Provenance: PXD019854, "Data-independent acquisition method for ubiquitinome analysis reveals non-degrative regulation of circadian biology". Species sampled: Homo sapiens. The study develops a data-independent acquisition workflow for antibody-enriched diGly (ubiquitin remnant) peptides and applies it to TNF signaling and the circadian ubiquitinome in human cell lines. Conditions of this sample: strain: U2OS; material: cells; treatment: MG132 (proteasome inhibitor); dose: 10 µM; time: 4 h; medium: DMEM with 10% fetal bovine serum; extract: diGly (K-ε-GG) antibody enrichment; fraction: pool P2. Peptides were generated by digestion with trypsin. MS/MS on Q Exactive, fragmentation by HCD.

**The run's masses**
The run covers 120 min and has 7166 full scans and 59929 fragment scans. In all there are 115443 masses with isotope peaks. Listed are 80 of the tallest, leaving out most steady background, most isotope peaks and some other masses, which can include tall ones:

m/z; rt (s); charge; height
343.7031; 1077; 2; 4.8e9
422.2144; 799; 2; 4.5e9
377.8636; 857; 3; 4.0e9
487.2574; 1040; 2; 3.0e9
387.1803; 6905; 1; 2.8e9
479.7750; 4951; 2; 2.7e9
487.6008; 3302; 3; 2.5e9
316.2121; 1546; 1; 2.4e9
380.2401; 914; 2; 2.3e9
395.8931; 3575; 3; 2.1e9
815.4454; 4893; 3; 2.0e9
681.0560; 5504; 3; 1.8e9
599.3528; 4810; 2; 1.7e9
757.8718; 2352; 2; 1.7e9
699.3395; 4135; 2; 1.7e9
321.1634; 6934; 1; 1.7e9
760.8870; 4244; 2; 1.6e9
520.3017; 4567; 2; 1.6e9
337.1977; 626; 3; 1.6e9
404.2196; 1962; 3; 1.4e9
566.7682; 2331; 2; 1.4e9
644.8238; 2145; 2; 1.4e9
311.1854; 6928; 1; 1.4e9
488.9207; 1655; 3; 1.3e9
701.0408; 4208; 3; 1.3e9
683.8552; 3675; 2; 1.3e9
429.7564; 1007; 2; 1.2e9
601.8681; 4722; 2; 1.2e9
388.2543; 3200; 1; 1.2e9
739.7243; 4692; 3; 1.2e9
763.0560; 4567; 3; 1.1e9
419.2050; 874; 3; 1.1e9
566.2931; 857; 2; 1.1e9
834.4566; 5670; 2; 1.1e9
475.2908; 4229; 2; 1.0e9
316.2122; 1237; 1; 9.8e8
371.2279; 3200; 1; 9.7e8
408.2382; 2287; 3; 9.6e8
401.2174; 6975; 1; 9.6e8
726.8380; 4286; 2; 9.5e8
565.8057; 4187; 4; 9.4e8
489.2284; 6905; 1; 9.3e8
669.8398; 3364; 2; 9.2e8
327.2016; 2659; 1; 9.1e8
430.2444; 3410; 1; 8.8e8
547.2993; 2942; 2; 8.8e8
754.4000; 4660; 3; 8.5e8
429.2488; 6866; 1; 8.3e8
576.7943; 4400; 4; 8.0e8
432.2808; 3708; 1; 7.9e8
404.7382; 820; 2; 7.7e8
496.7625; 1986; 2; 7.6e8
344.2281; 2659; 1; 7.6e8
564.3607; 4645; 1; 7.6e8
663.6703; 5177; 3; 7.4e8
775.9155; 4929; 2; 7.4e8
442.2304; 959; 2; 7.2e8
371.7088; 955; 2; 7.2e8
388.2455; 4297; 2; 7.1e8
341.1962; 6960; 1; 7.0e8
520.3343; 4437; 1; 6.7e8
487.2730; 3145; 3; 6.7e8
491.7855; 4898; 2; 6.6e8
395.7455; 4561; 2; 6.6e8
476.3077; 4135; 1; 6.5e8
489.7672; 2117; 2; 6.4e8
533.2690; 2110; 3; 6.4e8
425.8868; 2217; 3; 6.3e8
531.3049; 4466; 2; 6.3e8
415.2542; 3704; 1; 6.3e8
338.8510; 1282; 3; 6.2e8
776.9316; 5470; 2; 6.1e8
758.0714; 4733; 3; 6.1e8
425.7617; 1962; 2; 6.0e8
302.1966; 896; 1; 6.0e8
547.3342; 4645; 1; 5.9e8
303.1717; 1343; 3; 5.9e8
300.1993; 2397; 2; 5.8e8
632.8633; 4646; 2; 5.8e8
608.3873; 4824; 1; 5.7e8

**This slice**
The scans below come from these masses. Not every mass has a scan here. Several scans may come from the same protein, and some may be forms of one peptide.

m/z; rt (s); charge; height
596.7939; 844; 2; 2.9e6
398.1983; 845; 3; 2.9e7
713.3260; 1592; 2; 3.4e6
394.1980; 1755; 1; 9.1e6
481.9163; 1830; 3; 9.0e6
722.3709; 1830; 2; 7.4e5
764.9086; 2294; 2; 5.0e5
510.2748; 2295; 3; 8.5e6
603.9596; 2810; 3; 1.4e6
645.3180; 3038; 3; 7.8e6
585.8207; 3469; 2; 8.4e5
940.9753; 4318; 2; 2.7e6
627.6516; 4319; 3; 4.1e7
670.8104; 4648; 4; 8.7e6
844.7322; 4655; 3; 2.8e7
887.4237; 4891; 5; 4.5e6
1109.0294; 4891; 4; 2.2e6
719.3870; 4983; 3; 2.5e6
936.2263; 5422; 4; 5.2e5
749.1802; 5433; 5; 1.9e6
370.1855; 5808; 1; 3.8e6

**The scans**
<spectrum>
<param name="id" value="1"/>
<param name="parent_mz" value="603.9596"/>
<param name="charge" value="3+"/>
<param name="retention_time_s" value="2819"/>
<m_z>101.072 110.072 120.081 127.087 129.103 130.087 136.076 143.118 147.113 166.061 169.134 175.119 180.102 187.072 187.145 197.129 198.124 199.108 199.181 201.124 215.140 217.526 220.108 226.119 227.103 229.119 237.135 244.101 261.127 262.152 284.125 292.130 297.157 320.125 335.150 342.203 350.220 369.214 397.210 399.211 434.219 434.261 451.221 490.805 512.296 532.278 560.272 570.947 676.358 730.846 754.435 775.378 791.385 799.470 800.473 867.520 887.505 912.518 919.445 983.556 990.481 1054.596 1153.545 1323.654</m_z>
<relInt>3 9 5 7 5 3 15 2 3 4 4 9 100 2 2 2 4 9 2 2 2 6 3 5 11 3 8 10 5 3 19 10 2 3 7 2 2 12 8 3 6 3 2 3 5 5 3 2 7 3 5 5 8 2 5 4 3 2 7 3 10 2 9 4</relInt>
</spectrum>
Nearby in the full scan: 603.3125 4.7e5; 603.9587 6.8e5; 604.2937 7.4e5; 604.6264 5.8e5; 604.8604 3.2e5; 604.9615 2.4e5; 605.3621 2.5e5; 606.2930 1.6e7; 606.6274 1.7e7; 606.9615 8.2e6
Assigned peaks:
175.119  y1
335.150  y2
434.219  y3
676.358  y4
791.385  y5
919.445  y6
990.481  y7
1153.545  y8
1323.654  y10
775.378  y12++
261.127  b2
451.221  y6-H2O++
197.129  b2-CH4SO
284.125  int. PEG
397.210  int. PEGL
560.272  int. PEGLY
101.072  imm Q
136.076  imm Y
Peptide: LM(ox)PEGLYAQDK(gg)VC(cam)R - high

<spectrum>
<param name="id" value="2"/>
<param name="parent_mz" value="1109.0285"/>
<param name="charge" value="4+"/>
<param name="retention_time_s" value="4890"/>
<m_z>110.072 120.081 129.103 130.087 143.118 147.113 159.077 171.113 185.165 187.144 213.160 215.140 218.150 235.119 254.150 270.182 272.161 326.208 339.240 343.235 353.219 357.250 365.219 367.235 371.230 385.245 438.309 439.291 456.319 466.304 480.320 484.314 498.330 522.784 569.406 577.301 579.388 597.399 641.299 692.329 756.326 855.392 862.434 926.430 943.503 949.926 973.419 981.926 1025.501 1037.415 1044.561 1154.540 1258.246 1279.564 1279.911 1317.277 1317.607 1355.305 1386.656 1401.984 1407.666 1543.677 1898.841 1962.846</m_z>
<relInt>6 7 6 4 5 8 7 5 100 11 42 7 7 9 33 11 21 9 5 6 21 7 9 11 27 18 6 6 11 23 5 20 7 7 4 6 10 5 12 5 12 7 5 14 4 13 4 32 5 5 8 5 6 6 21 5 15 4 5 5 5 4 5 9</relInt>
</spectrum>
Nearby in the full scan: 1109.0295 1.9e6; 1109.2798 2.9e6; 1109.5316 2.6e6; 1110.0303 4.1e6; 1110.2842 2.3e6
Assigned peaks:
147.113  y1
218.150  y2
365.219  y3
641.299  y5
756.326  y6
855.392  y7
926.430  y8
1025.501  y9
1154.540  y10
1962.846  y17
981.926  y17++
1317.277  y34+++
1407.666  y37+++
213.160  b2
270.182  b3
371.230  b4
484.314  b5
597.399  b6
129.103  y1-H2O
130.087  y1-NH3
577.301  y5-CH4SO
692.329  y6-CH4SO
862.434  y8-CH4SO
1898.841  y17-CH4SO
949.926  y17-CH4SO++
973.419  y17-NH3++
353.219  b4-H2O
466.304  b5-H2O
579.388  b6-H2O
185.165  a2
343.235  a4
456.319  a5
569.406  a6
143.118  int. IG-CO
159.077  int. GT
171.113  int. IG
187.144  int. TL-CO
215.140  int. TL
235.119  int. PH
254.150  int. IGT-H2O
272.161  int. IGT
385.245  int. IGTL
110.072  imm H
120.081  imm F
1317.607  y34+++ M+1
Peptide: VIGTLLGTVDK(gg)HSVEVTNC(cam)FSVPHNESEDEVAVDM(ox)EFAK - fairly high

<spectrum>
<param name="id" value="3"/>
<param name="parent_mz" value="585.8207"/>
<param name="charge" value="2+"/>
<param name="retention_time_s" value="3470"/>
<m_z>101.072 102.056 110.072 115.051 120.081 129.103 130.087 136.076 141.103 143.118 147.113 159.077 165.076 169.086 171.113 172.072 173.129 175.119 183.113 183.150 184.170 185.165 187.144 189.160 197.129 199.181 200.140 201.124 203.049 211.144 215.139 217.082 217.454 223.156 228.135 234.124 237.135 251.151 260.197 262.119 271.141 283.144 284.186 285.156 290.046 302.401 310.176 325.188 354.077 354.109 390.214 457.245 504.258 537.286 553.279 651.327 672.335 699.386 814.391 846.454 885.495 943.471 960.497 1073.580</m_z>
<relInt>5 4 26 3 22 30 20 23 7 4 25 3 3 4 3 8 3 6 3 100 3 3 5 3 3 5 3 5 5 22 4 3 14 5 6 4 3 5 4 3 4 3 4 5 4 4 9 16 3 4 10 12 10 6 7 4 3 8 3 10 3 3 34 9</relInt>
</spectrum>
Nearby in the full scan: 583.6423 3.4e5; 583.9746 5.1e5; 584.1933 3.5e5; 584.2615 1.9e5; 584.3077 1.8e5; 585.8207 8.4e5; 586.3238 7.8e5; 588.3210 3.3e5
Assigned peaks:
147.113  y1
310.176  y2
457.245  y3
699.386  y4
846.454  y5
960.497  y6
1073.580  y7
211.144  b2
325.188  b3
129.103  y1-H2O
130.087  y1-NH3
943.471  y6-NH3
504.258  b7-NH3++
183.150  a2
200.140  int. IN-CO
228.135  int. IN
234.124  int. NF-CO
262.119  int. NF
390.214  int. FK(gg)
537.286  int. FK(gg)F
553.279  int. K(gg)FY
651.327  int. NFK(gg)F
120.081  imm F
136.076  imm Y
Peptide: PINFK(gg)FYK - high

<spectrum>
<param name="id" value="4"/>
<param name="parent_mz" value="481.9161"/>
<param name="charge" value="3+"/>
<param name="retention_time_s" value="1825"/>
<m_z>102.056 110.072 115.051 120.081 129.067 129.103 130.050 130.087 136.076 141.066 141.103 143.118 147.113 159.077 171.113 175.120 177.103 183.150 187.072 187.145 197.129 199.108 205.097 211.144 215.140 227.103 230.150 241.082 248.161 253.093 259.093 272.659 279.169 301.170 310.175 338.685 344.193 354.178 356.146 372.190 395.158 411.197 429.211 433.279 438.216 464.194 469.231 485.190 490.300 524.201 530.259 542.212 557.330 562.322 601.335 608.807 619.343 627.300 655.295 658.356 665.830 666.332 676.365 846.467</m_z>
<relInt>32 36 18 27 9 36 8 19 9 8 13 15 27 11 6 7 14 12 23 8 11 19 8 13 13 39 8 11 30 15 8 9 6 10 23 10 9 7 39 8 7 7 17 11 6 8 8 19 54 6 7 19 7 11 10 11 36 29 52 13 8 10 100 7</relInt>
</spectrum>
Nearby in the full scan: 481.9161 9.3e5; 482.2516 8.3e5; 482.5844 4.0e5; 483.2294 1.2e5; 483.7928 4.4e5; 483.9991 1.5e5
Assigned peaks:
147.113  y1
248.161  y2
490.300  y3
619.343  y4
310.175  y4++
676.365  y5
338.685  y5++
846.467  y7
665.830  y11++
211.144  b2
469.231  b4
655.295  b6
129.103  y1-H2O
130.087  y1-NH3
230.150  y2-H2O
601.335  y4-H2O
301.170  y4-H2O++
658.356  y5-H2O
183.150  a2
627.300  a6
143.118  int. GL-CO
159.077  int. EG-CO
171.113  int. GL
187.072  int. EG
199.108  int. PE-CO
227.103  int. PE
241.082  int. EE-H2O
259.093  int. EE
344.193  int. K(gg)T
354.178  int. EK(gg)-H2O
356.146  int. PEE
372.190  int. EK(gg)
411.197  int. GEK(gg)-H2O
429.211  int. GEK(gg)
485.190  int. PEEE
530.259  int. GEK(gg)T
542.212  int. PEEEG
102.056  imm E
666.332  y11++ M+1
Peptide: LPEEEGLGEK(gg)TK - high

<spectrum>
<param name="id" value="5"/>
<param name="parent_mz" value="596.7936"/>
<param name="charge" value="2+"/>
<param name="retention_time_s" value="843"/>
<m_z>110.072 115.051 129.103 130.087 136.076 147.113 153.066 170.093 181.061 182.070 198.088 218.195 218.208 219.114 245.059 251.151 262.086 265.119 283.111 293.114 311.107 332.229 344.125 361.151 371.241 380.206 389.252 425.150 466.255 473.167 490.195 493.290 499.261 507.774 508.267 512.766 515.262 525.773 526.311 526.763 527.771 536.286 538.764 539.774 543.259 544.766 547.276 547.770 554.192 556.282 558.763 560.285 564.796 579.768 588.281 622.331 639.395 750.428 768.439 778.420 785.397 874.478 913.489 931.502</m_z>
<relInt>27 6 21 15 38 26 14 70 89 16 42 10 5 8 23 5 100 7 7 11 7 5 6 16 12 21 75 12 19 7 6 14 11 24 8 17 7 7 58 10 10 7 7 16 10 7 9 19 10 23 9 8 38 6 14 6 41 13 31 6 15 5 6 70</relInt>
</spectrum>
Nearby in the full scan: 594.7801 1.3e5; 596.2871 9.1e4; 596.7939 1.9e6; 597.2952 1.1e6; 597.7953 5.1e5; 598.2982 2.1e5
Assigned peaks:
147.113  y1
389.252  y2
526.311  y3
639.395  y4
768.439  y5
931.502  y6
466.255  y6++
539.774  y7++
262.086  b2
425.150  b3
554.192  b4
129.103  y1-H2O
130.087  y1-NH3
371.241  y2-H2O
750.428  y5-H2O
913.489  y6-H2O
507.774  y7-CH4SO++
198.088  b2-CH4SO
245.059  b2-NH3
361.151  b3-CH4SO
490.195  b4-CH4SO
564.796  precursor-CH4SO++
588.281  precursor-NH3++
251.151  int. LH
265.119  int. YE-CO
283.111  int. M(ox)Y-CO
293.114  int. YE
311.107  int. M(ox)Y
380.206  int. HK(gg)
493.290  int. LHK(gg)
543.259  int. YELH
622.331  int. ELHK(gg)
110.072  imm H
136.076  imm Y
Peptide: NM(ox)YELHK(gg)K - high

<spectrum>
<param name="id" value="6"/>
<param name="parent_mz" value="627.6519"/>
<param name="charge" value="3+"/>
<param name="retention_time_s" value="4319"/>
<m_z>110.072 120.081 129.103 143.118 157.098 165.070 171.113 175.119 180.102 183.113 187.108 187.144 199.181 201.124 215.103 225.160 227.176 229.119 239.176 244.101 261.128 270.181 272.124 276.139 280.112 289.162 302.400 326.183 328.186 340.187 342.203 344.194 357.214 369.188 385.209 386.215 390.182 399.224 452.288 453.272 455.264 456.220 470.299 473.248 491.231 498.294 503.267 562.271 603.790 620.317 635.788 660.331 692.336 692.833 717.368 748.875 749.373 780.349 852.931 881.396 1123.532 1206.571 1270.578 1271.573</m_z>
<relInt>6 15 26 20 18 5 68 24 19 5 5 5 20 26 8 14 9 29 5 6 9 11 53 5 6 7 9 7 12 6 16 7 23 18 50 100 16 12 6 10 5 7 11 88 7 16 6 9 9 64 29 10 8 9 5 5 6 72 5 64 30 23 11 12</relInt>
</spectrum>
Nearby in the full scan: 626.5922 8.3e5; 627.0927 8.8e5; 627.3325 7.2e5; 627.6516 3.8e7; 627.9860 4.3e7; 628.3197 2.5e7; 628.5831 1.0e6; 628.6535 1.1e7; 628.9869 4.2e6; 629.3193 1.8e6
Assigned peaks:
175.119  y1
289.162  y2
386.215  y3
473.248  y4
620.317  y5
780.349  y6
881.396  y7
1123.532  y8
562.271  y8++
1270.578  y9
635.788  y9++
692.336  y10++
748.875  y11++
171.113  b2
270.181  b3
385.209  b4
498.294  b5
369.188  y3-NH3
456.220  y4-NH3
1206.571  y9-CH4SO
603.790  y9-CH4SO++
660.331  y10-CH4SO++
143.118  a2
357.214  a4
470.299  a5
129.103  int. GV-CO
157.098  int. GV
187.108  int. VD-CO
199.181  int. LI-CO
201.124  int. DL-CO
215.103  int. VD
227.176  int. LI
229.119  int. DL
261.128  int. IM(ox)
272.124  int. GVD
326.183  int. K(gg)T-H2O
328.186  int. VDL
342.203  int. DLI
344.194  int. K(gg)T
390.182  int. M(ox)K(gg)
491.231  int. M(ox)K(gg)T
503.267  int. IM(ox)K(gg)
120.081  imm F
692.833  y10++ M+1
749.373  y11++ M+1
1271.573  y9 M+1
Peptide: IGVDLIM(ox)K(gg)TC(cam)FSPNR - high

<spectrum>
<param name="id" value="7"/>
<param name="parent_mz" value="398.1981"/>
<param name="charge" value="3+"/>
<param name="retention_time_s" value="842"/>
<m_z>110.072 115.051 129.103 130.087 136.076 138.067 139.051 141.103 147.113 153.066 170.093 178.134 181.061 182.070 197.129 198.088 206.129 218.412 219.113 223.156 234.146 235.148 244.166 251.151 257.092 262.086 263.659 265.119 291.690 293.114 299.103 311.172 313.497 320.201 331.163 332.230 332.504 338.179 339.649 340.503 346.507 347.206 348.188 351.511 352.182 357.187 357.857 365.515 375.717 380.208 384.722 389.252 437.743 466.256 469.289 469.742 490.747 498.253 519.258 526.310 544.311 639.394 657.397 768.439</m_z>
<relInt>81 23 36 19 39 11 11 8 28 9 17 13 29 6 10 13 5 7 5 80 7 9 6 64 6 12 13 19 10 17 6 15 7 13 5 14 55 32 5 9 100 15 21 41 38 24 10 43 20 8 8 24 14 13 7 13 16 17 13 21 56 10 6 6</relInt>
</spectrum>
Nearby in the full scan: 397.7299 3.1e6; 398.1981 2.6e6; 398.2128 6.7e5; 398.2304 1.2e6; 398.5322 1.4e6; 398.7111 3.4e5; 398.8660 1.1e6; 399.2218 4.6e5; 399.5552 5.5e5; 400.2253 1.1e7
The same neutral mass as scan 5, in a different charge state and at about the same time. Recurring here: scan 5's b2, y1, y2, y3, y4, y5 and y6++.
Assigned peaks:
147.113  y1
389.252  y2
526.310  y3
263.659  y3++
639.394  y4
320.201  y4++
768.439  y5
384.722  y5++
466.256  y6++
311.172  y6+++
262.086  b2
129.103  y1-H2O
130.087  y1-NH3
375.717  y5-H2O++
198.088  b2-CH4SO
110.072  imm H
136.076  imm Y
Peptide: NM(ox)YELHK(gg)K - high

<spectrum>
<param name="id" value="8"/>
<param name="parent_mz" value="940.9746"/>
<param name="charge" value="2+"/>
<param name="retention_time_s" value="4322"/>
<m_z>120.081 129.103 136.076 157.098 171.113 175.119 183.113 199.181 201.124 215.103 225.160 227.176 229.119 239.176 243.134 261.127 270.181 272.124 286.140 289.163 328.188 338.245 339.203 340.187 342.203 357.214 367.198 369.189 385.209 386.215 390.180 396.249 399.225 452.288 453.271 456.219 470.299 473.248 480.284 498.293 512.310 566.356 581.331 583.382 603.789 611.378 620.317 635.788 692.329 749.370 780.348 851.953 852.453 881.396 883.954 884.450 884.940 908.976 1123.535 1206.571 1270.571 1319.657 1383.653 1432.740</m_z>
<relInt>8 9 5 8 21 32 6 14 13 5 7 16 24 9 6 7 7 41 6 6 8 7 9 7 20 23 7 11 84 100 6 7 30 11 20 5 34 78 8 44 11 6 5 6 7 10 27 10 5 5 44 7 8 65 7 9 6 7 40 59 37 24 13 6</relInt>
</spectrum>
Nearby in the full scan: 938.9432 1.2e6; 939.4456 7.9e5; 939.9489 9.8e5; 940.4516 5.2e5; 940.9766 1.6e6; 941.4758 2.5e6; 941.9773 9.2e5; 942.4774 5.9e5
Same neutral mass as scan 6, at another charge and at about the same time. Recurring here: that scan's y4, y5, y6, y7, y8, y9, y9++ and y10++.
Assigned peaks:
175.119  y1
289.163  y2
386.215  y3
473.248  y4
620.317  y5
780.348  y6
881.396  y7
1123.535  y8
1270.571  y9
635.788  y9++
1383.653  y10
692.329  y10++
171.113  b2
270.181  b3
385.209  b4
498.293  b5
611.378  b6
369.189  y3-NH3
456.219  y4-NH3
1206.571  y9-CH4SO
603.789  y9-CH4SO++
1319.657  y10-CH4SO
1432.740  y11-CH4SO
367.198  b4-H2O
480.284  b5-H2O
357.214  a4
470.299  a5
583.382  a6
908.976  precursor-CH4SO++
129.103  int. GV-CO
157.098  int. GV
199.181  int. LI-CO
201.124  int. DL-CO
215.103  int. VD
227.176  int. LI
229.119  int. DL
261.127  int. IM(ox)
272.124  int. GVD
328.188  int. VDL
342.203  int. DLI
390.180  int. M(ox)K(gg)
120.081  imm F
Peptide: IGVDLIM(ox)K(gg)TC(cam)FSPNR - high

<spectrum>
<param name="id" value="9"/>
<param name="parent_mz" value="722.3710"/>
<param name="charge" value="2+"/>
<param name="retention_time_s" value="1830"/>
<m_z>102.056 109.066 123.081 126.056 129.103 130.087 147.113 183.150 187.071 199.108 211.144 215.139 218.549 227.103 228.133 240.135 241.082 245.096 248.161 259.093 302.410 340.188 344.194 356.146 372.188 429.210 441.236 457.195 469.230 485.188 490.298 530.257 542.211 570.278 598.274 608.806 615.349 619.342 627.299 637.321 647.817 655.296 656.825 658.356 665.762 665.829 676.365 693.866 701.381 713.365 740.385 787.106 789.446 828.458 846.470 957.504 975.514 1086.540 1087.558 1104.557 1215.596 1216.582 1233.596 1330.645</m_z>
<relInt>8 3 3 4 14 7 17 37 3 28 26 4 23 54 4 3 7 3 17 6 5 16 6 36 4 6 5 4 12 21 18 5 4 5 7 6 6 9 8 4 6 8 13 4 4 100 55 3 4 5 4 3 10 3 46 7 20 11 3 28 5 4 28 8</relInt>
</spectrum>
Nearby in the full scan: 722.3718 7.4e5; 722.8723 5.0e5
Same neutral mass as scan 4, in a different charge state and at about the same time. The peaks in common include scan 4's b6, y1, y2, y3, y4, y5, y7 and y11++.
Assigned peaks:
147.113  y1
248.161  y2
490.298  y3
619.342  y4
676.365  y5
789.446  y6
846.470  y7
975.514  y8
1104.557  y9
1233.596  y10
1330.645  y11
665.829  y11++
211.144  b2
340.188  b3
469.230  b4
598.274  b5
655.296  b6
129.103  y1-H2O
130.087  y1-NH3
658.356  y5-H2O
828.458  y7-H2O
957.504  y8-H2O
1086.540  y9-H2O
1215.596  y10-H2O
1216.582  y10-NH3
656.825  y11-H2O++
183.150  a2
441.236  a4
570.278  a5
627.299  a6
713.365  precursor-H2O++
187.071  int. EG
199.108  int. PE-CO
227.103  int. PE
228.133  int. GLG
241.082  int. EE-H2O
259.093  int. EE
344.194  int. K(gg)T
356.146  int. PEE
372.188  int. EK(gg)
429.210  int. GEK(gg)
485.188  int. PEEE
530.257  int. GEK(gg)T
542.211  int. PEEEG
102.056  imm E
Peptide: LPEEEGLGEK(gg)TK - high

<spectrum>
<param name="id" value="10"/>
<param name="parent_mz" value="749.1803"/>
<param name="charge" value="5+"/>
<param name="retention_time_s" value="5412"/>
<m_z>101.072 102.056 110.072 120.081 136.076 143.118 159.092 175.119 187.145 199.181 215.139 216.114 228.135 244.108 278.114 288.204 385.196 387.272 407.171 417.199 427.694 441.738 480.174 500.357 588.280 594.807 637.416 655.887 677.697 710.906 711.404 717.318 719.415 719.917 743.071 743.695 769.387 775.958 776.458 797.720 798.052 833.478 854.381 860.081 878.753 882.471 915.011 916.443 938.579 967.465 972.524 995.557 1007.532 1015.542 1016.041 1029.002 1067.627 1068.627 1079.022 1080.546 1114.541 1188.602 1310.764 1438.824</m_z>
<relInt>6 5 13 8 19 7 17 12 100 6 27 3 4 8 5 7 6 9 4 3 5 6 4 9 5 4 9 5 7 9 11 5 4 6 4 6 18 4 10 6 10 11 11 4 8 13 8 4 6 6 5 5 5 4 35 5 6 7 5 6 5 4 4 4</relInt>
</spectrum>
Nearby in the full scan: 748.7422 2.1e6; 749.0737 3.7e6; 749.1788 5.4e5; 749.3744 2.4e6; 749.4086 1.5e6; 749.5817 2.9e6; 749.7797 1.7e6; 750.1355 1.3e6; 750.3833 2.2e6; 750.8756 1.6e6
Assigned peaks:
175.119  y1
588.280  y4
717.318  y5
854.381  y6
427.694  y6++
967.465  y7
1080.546  y8
1079.022  y18++
1114.541  y19++
797.720  y20+++
878.753  y22+++
916.443  y23+++
769.387  b6
385.196  b6++
882.471  b7
441.738  b7++
995.557  b8
407.171  int. GWY
102.056  imm E
110.072  imm H
136.076  imm Y
159.092  imm W
798.052  y20+++ M+1
Peptide: K(gg)VSPNELILGWYATGHDITEHSVLIHEYYSR - fairly high

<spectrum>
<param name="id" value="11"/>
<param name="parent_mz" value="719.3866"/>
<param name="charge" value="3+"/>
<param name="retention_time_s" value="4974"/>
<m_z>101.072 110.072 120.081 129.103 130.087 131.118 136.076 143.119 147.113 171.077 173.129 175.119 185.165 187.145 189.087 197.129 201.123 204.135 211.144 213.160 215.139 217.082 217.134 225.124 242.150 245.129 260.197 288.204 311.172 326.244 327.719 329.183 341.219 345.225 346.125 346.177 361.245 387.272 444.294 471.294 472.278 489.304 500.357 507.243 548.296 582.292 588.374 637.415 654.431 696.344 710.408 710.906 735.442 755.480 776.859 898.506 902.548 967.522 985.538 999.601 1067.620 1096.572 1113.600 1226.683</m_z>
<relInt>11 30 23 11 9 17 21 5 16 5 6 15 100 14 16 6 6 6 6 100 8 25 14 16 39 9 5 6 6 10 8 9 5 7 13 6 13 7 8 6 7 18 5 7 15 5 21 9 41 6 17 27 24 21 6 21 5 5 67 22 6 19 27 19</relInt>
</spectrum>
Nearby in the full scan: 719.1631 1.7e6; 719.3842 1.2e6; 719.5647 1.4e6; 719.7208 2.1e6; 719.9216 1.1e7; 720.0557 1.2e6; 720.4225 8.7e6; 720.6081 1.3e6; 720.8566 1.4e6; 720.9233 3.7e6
Assigned peaks:
175.119  y1
288.204  y2
345.225  y3
444.294  y4
654.431  y6
327.719  y6++
755.480  y7
902.548  y8
999.601  y9
217.082  b2
346.125  b3
189.087  a2
346.177  int. PFT
120.081  imm F
Peptide: SEELNK(gg)DLNPFTPLVGIR - high
Apparently also in the isolation window: LVIQSYFVQTLK, 2+, precursor 719.92. Ions: y1 147.113, b2 213.160, y2 260.197, b3 326.244, y3 361.245, y4 489.304, y5 588.374, y6 735.442, y7 898.506, y8 985.538, y9 1113.600, y10 1226.683

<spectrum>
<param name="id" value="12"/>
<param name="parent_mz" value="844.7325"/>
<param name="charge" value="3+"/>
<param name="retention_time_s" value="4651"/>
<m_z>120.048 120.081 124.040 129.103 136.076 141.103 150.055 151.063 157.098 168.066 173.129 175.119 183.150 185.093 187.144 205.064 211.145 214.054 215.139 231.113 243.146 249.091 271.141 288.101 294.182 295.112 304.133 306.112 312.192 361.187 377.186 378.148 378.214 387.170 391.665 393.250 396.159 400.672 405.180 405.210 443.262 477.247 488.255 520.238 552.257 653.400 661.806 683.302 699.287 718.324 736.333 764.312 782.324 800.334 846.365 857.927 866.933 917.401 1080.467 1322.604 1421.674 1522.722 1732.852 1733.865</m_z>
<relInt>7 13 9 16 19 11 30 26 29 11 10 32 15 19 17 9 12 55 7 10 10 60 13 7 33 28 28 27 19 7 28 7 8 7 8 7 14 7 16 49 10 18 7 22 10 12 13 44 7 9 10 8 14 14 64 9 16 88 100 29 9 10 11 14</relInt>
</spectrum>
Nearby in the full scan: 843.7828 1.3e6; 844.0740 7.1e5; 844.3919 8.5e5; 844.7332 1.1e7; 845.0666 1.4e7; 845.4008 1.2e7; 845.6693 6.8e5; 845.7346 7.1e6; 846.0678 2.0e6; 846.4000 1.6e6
Assigned peaks:
175.119  y1
405.210  y3
520.238  y4
683.302  y5
846.365  y6
917.401  y7
1080.467  y8
1322.604  y9
661.806  y9++
1421.674  y10
1522.722  y11
1732.852  y13
866.933  y13++
249.091  b2
306.112  b3
405.180  b4
699.287  b6
800.334  b7
857.927  y13-H2O++
185.093  b2-CH4SO
288.101  b3-H2O
387.170  b4-H2O
736.333  b7-CH4SO
782.324  b7-H2O
377.186  a4
129.103  int. GV-CO
157.098  int. GV
183.150  int. PL-CO
187.144  int. LT-CO
205.064  int. M(ox)G
211.145  int. PL
215.139  int. LT
294.182  int. TPL-H2O
295.112  int. M(ox)F
304.133  int. M(ox)GV
312.192  int. TPL
378.148  int. M(ox)FT-H2O
396.159  int. M(ox)FT
443.262  int. TVK(gg)
477.247  int. K(gg)YA
653.400  int. PLTVK(gg)
120.081  imm F
136.076  imm Y
1733.865  y13 M+1
Peptide: TM(ox)GVM(ox)FTPLTVK(gg)YAYYDTER - high

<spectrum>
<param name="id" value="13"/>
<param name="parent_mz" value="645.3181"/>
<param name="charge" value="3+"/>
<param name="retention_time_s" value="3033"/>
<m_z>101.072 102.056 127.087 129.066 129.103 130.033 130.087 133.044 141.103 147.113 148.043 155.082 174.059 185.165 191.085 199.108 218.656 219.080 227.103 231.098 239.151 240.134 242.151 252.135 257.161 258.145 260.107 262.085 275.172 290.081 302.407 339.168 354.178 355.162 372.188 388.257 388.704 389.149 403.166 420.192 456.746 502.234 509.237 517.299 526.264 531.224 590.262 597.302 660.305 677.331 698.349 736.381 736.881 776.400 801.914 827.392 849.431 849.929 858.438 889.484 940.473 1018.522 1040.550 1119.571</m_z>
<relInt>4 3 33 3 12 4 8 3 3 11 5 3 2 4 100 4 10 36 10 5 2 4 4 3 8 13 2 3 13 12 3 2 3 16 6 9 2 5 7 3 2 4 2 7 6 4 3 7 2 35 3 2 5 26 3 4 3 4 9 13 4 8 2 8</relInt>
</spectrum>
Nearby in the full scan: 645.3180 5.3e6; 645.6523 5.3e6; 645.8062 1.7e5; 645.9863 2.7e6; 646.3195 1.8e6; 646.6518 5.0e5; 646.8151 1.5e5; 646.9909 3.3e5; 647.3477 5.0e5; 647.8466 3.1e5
Assigned peaks:
147.113  y1
275.172  y2
388.257  y3
517.299  y4
677.331  y5
339.168  y5++
776.400  y6
388.704  y6++
889.484  y7
1018.522  y8
1119.571  y9
858.438  y13++
219.080  b2
129.103  y1-H2O
130.087  y1-NH3
257.161  y2-H2O
258.145  y2-NH3
660.305  y5-NH3
736.381  y11-H2O++
736.881  y11-NH3++
849.431  y13-H2O++
849.929  y13-NH3++
155.082  b2-CH4SO
252.135  b3-CH4SO
509.237  b5-CH4SO
191.085  a2
199.108  int. PE-CO
227.103  int. PE
231.098  int. TE
242.151  int. LQ
260.107  int. VC(cam)
262.085  int. C(cam)E-CO
290.081  int. C(cam)E
355.162  int. PEQ
389.149  int. VC(cam)E
403.166  int. C(cam)EL
502.234  int. ELVC(cam)
531.224  int. C(cam)ELQ
597.302  int. PEQK(gg)
698.349  int. PEQK(gg)T
827.392  int. PEQK(gg)TE
101.072  imm Q
102.056  imm E
133.044  imm C(cam)
Peptide: M(ox)APEQK(gg)TELVC(cam)ELQK - high

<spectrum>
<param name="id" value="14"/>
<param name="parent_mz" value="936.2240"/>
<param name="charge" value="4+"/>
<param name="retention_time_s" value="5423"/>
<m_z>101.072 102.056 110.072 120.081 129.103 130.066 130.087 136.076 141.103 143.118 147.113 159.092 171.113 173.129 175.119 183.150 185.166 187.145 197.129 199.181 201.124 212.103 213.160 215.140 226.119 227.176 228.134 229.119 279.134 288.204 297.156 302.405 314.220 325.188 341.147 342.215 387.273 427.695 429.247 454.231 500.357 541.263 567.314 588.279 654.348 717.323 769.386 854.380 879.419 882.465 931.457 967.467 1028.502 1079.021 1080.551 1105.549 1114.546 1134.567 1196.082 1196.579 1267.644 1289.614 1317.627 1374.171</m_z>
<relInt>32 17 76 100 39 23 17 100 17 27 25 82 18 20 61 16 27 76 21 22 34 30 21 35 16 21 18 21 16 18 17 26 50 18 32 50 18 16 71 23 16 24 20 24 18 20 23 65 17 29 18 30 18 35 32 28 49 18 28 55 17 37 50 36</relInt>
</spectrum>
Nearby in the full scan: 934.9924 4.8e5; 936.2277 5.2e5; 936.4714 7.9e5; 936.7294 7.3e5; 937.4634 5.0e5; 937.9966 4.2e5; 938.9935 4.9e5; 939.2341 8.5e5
The same neutral mass as scan 10, in a different charge state and at about the same time. Shared peaks include that scan's y4, y5, y6, y6++, y7, y8, y18++ and y19++.
Assigned peaks:
175.119  y1
588.279  y4
717.323  y5
854.380  y6
427.695  y6++
967.467  y7
1080.551  y8
931.457  y15++
1028.502  y17++
1079.021  y18++
1114.546  y19++
1196.082  y20++
1317.627  y22++
1374.171  y23++
342.215  b2
429.247  b3
769.386  b6
882.465  b7
325.188  b2-NH3
314.220  a2
143.118  int. LG-CO
171.113  int. LG
185.166  int. VL-CO
187.145  int. IT-CO
197.129  int. IT-H2O
199.181  int. LI-CO
201.124  int. DI-CO
212.103  int. PN
213.160  int. VL
215.140  int. IT
227.176  int. LI
229.119  int. DI
341.147  int. PNE
454.231  int. PNEL
567.314  int. PNELI
102.056  imm E
110.072  imm H
136.076  imm Y
159.092  imm W
1196.579  y20++ M+1
Peptide: K(gg)VSPNELILGWYATGHDITEHSVLIHEYYSR - high

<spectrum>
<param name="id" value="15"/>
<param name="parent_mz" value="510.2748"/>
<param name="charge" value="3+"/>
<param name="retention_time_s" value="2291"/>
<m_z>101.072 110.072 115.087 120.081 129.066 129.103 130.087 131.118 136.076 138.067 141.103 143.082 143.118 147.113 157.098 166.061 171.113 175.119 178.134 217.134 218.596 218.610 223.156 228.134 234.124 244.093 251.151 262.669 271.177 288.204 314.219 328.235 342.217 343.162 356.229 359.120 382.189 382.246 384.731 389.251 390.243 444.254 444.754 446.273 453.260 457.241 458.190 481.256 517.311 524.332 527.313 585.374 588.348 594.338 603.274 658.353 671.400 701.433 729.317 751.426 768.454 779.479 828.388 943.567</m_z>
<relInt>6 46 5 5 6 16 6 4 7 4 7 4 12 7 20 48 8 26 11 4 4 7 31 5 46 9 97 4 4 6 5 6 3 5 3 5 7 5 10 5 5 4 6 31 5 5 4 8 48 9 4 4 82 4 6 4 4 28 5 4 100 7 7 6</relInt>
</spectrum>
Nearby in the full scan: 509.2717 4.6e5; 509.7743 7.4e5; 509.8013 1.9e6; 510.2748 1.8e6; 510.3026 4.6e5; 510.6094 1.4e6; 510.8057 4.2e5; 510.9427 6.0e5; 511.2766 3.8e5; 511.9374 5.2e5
Assigned peaks:
175.119  y1
288.204  y2
389.251  y3
446.273  y4
517.311  y5
588.348  y6
701.433  y7
943.567  y8
157.098  b2
228.134  b3
343.162  b4
458.190  b5
828.388  b7
271.177  y2-NH3
342.217  y7-H2O++
527.313  y9-H2O++
129.103  a2
244.093  int. GAD
359.120  int. DDQ
101.072  imm Q
Peptide: VGADDQK(gg)IAAGTLR - high

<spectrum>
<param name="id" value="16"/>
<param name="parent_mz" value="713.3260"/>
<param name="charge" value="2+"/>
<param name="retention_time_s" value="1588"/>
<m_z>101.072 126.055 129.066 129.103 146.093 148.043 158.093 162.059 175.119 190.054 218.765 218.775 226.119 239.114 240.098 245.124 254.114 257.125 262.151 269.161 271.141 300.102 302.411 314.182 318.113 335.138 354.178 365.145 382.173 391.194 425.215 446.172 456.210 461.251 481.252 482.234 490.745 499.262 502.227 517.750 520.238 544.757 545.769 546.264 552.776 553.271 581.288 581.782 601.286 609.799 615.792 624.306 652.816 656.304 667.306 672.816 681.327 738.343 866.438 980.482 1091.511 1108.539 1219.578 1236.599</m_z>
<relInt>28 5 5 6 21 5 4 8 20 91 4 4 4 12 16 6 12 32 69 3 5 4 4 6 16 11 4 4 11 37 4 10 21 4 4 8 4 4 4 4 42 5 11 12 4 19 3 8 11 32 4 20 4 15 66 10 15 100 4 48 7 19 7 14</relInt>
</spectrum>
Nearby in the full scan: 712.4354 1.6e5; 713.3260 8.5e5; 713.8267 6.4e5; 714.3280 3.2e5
Assigned peaks:
175.119  y1
262.151  y2
391.194  y3
520.238  y4
667.306  y5
738.343  y6
980.482  y7
490.745  y7++
1108.539  y8
1236.599  y9
190.054  b1
318.113  b2
446.172  b3
158.093  y1-NH3
245.124  y2-NH3
502.227  y4-H2O
482.234  y7-NH3++
1091.511  y8-NH3
545.769  y8-H2O++
546.264  y8-NH3++
1219.578  y9-NH3
609.799  y9-H2O++
254.114  b2-CH4SO
300.102  b2-H2O
382.173  b3-CH4SO
162.059  a1
681.327  precursor-CH4SO++
257.125  int. QQ
314.182  int. K(gg)A
461.251  int. K(gg)AF
499.262  int. QQK(gg)
101.072  imm Q
Peptide: (ac)-M(ox)QQK(gg)AFEESR - high

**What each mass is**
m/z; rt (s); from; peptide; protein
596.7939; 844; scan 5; NM(ox)YELHK(gg)K; EIF3F
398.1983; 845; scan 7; NM(ox)YELHK(gg)K; EIF3F
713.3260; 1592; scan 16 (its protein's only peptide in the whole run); (ac)-M(ox)QQK(gg)AFEESR; ZNF365 (rests on one peptide)
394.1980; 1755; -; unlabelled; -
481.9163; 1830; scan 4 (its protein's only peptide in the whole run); LPEEEGLGEK(gg)TK; SNUPN (rests on one peptide)
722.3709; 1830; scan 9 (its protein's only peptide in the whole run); LPEEEGLGEK(gg)TK; SNUPN (rests on one peptide)
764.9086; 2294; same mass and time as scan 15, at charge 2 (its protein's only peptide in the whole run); VGADDQK(gg)IAAGTLR; DPH5 (rests on one peptide)
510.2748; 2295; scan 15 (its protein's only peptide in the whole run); VGADDQK(gg)IAAGTLR; DPH5 (rests on one peptide)
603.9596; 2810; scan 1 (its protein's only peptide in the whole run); LM(ox)PEGLYAQDK(gg)VC(cam)R; ZSWIM5 (rests on one peptide)
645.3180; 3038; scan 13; M(ox)APEQK(gg)TELVC(cam)ELQK; ATP13A2
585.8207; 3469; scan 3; PINFK(gg)FYK; ATP13A2
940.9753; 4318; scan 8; IGVDLIM(ox)K(gg)TC(cam)FSPNR; EIF3F
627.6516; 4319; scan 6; IGVDLIM(ox)K(gg)TC(cam)FSPNR; EIF3F
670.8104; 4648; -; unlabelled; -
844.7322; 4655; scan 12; TM(ox)GVM(ox)FTPLTVK(gg)YAYYDTER; EIF3F
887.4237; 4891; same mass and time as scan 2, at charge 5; VIGTLLGTVDK(gg)HSVEVTNC(cam)FSVPHNESEDEVAVDM(ox)EFAK; EIF3F
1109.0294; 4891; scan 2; VIGTLLGTVDK(gg)HSVEVTNC(cam)FSVPHNESEDEVAVDM(ox)EFAK; EIF3F
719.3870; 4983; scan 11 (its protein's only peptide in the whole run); SEELNK(gg)DLNPFTPLVGIR; YRDC (rests on one peptide)
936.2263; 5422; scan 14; K(gg)VSPNELILGWYATGHDITEHSVLIHEYYSR; EIF3F
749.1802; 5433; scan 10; K(gg)VSPNELILGWYATGHDITEHSVLIHEYYSR; EIF3F
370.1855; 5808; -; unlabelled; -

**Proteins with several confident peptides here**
- Scans 2, 5, 6, 7, 8, 10, 12 and 14: 5 peptides of Eukaryotic translation initiation factor 3 subunit F (EIF3F, O00303). These scans cover residues 116-192 and 227-261 of its 357 residues.
- Scans 3 and 13: 2 peptides of Polyamine-transporting ATPase 13A2 (ATP13A2, Q9NQ11). These scans cover residues 416-423 and 854-868 of its 1180 residues.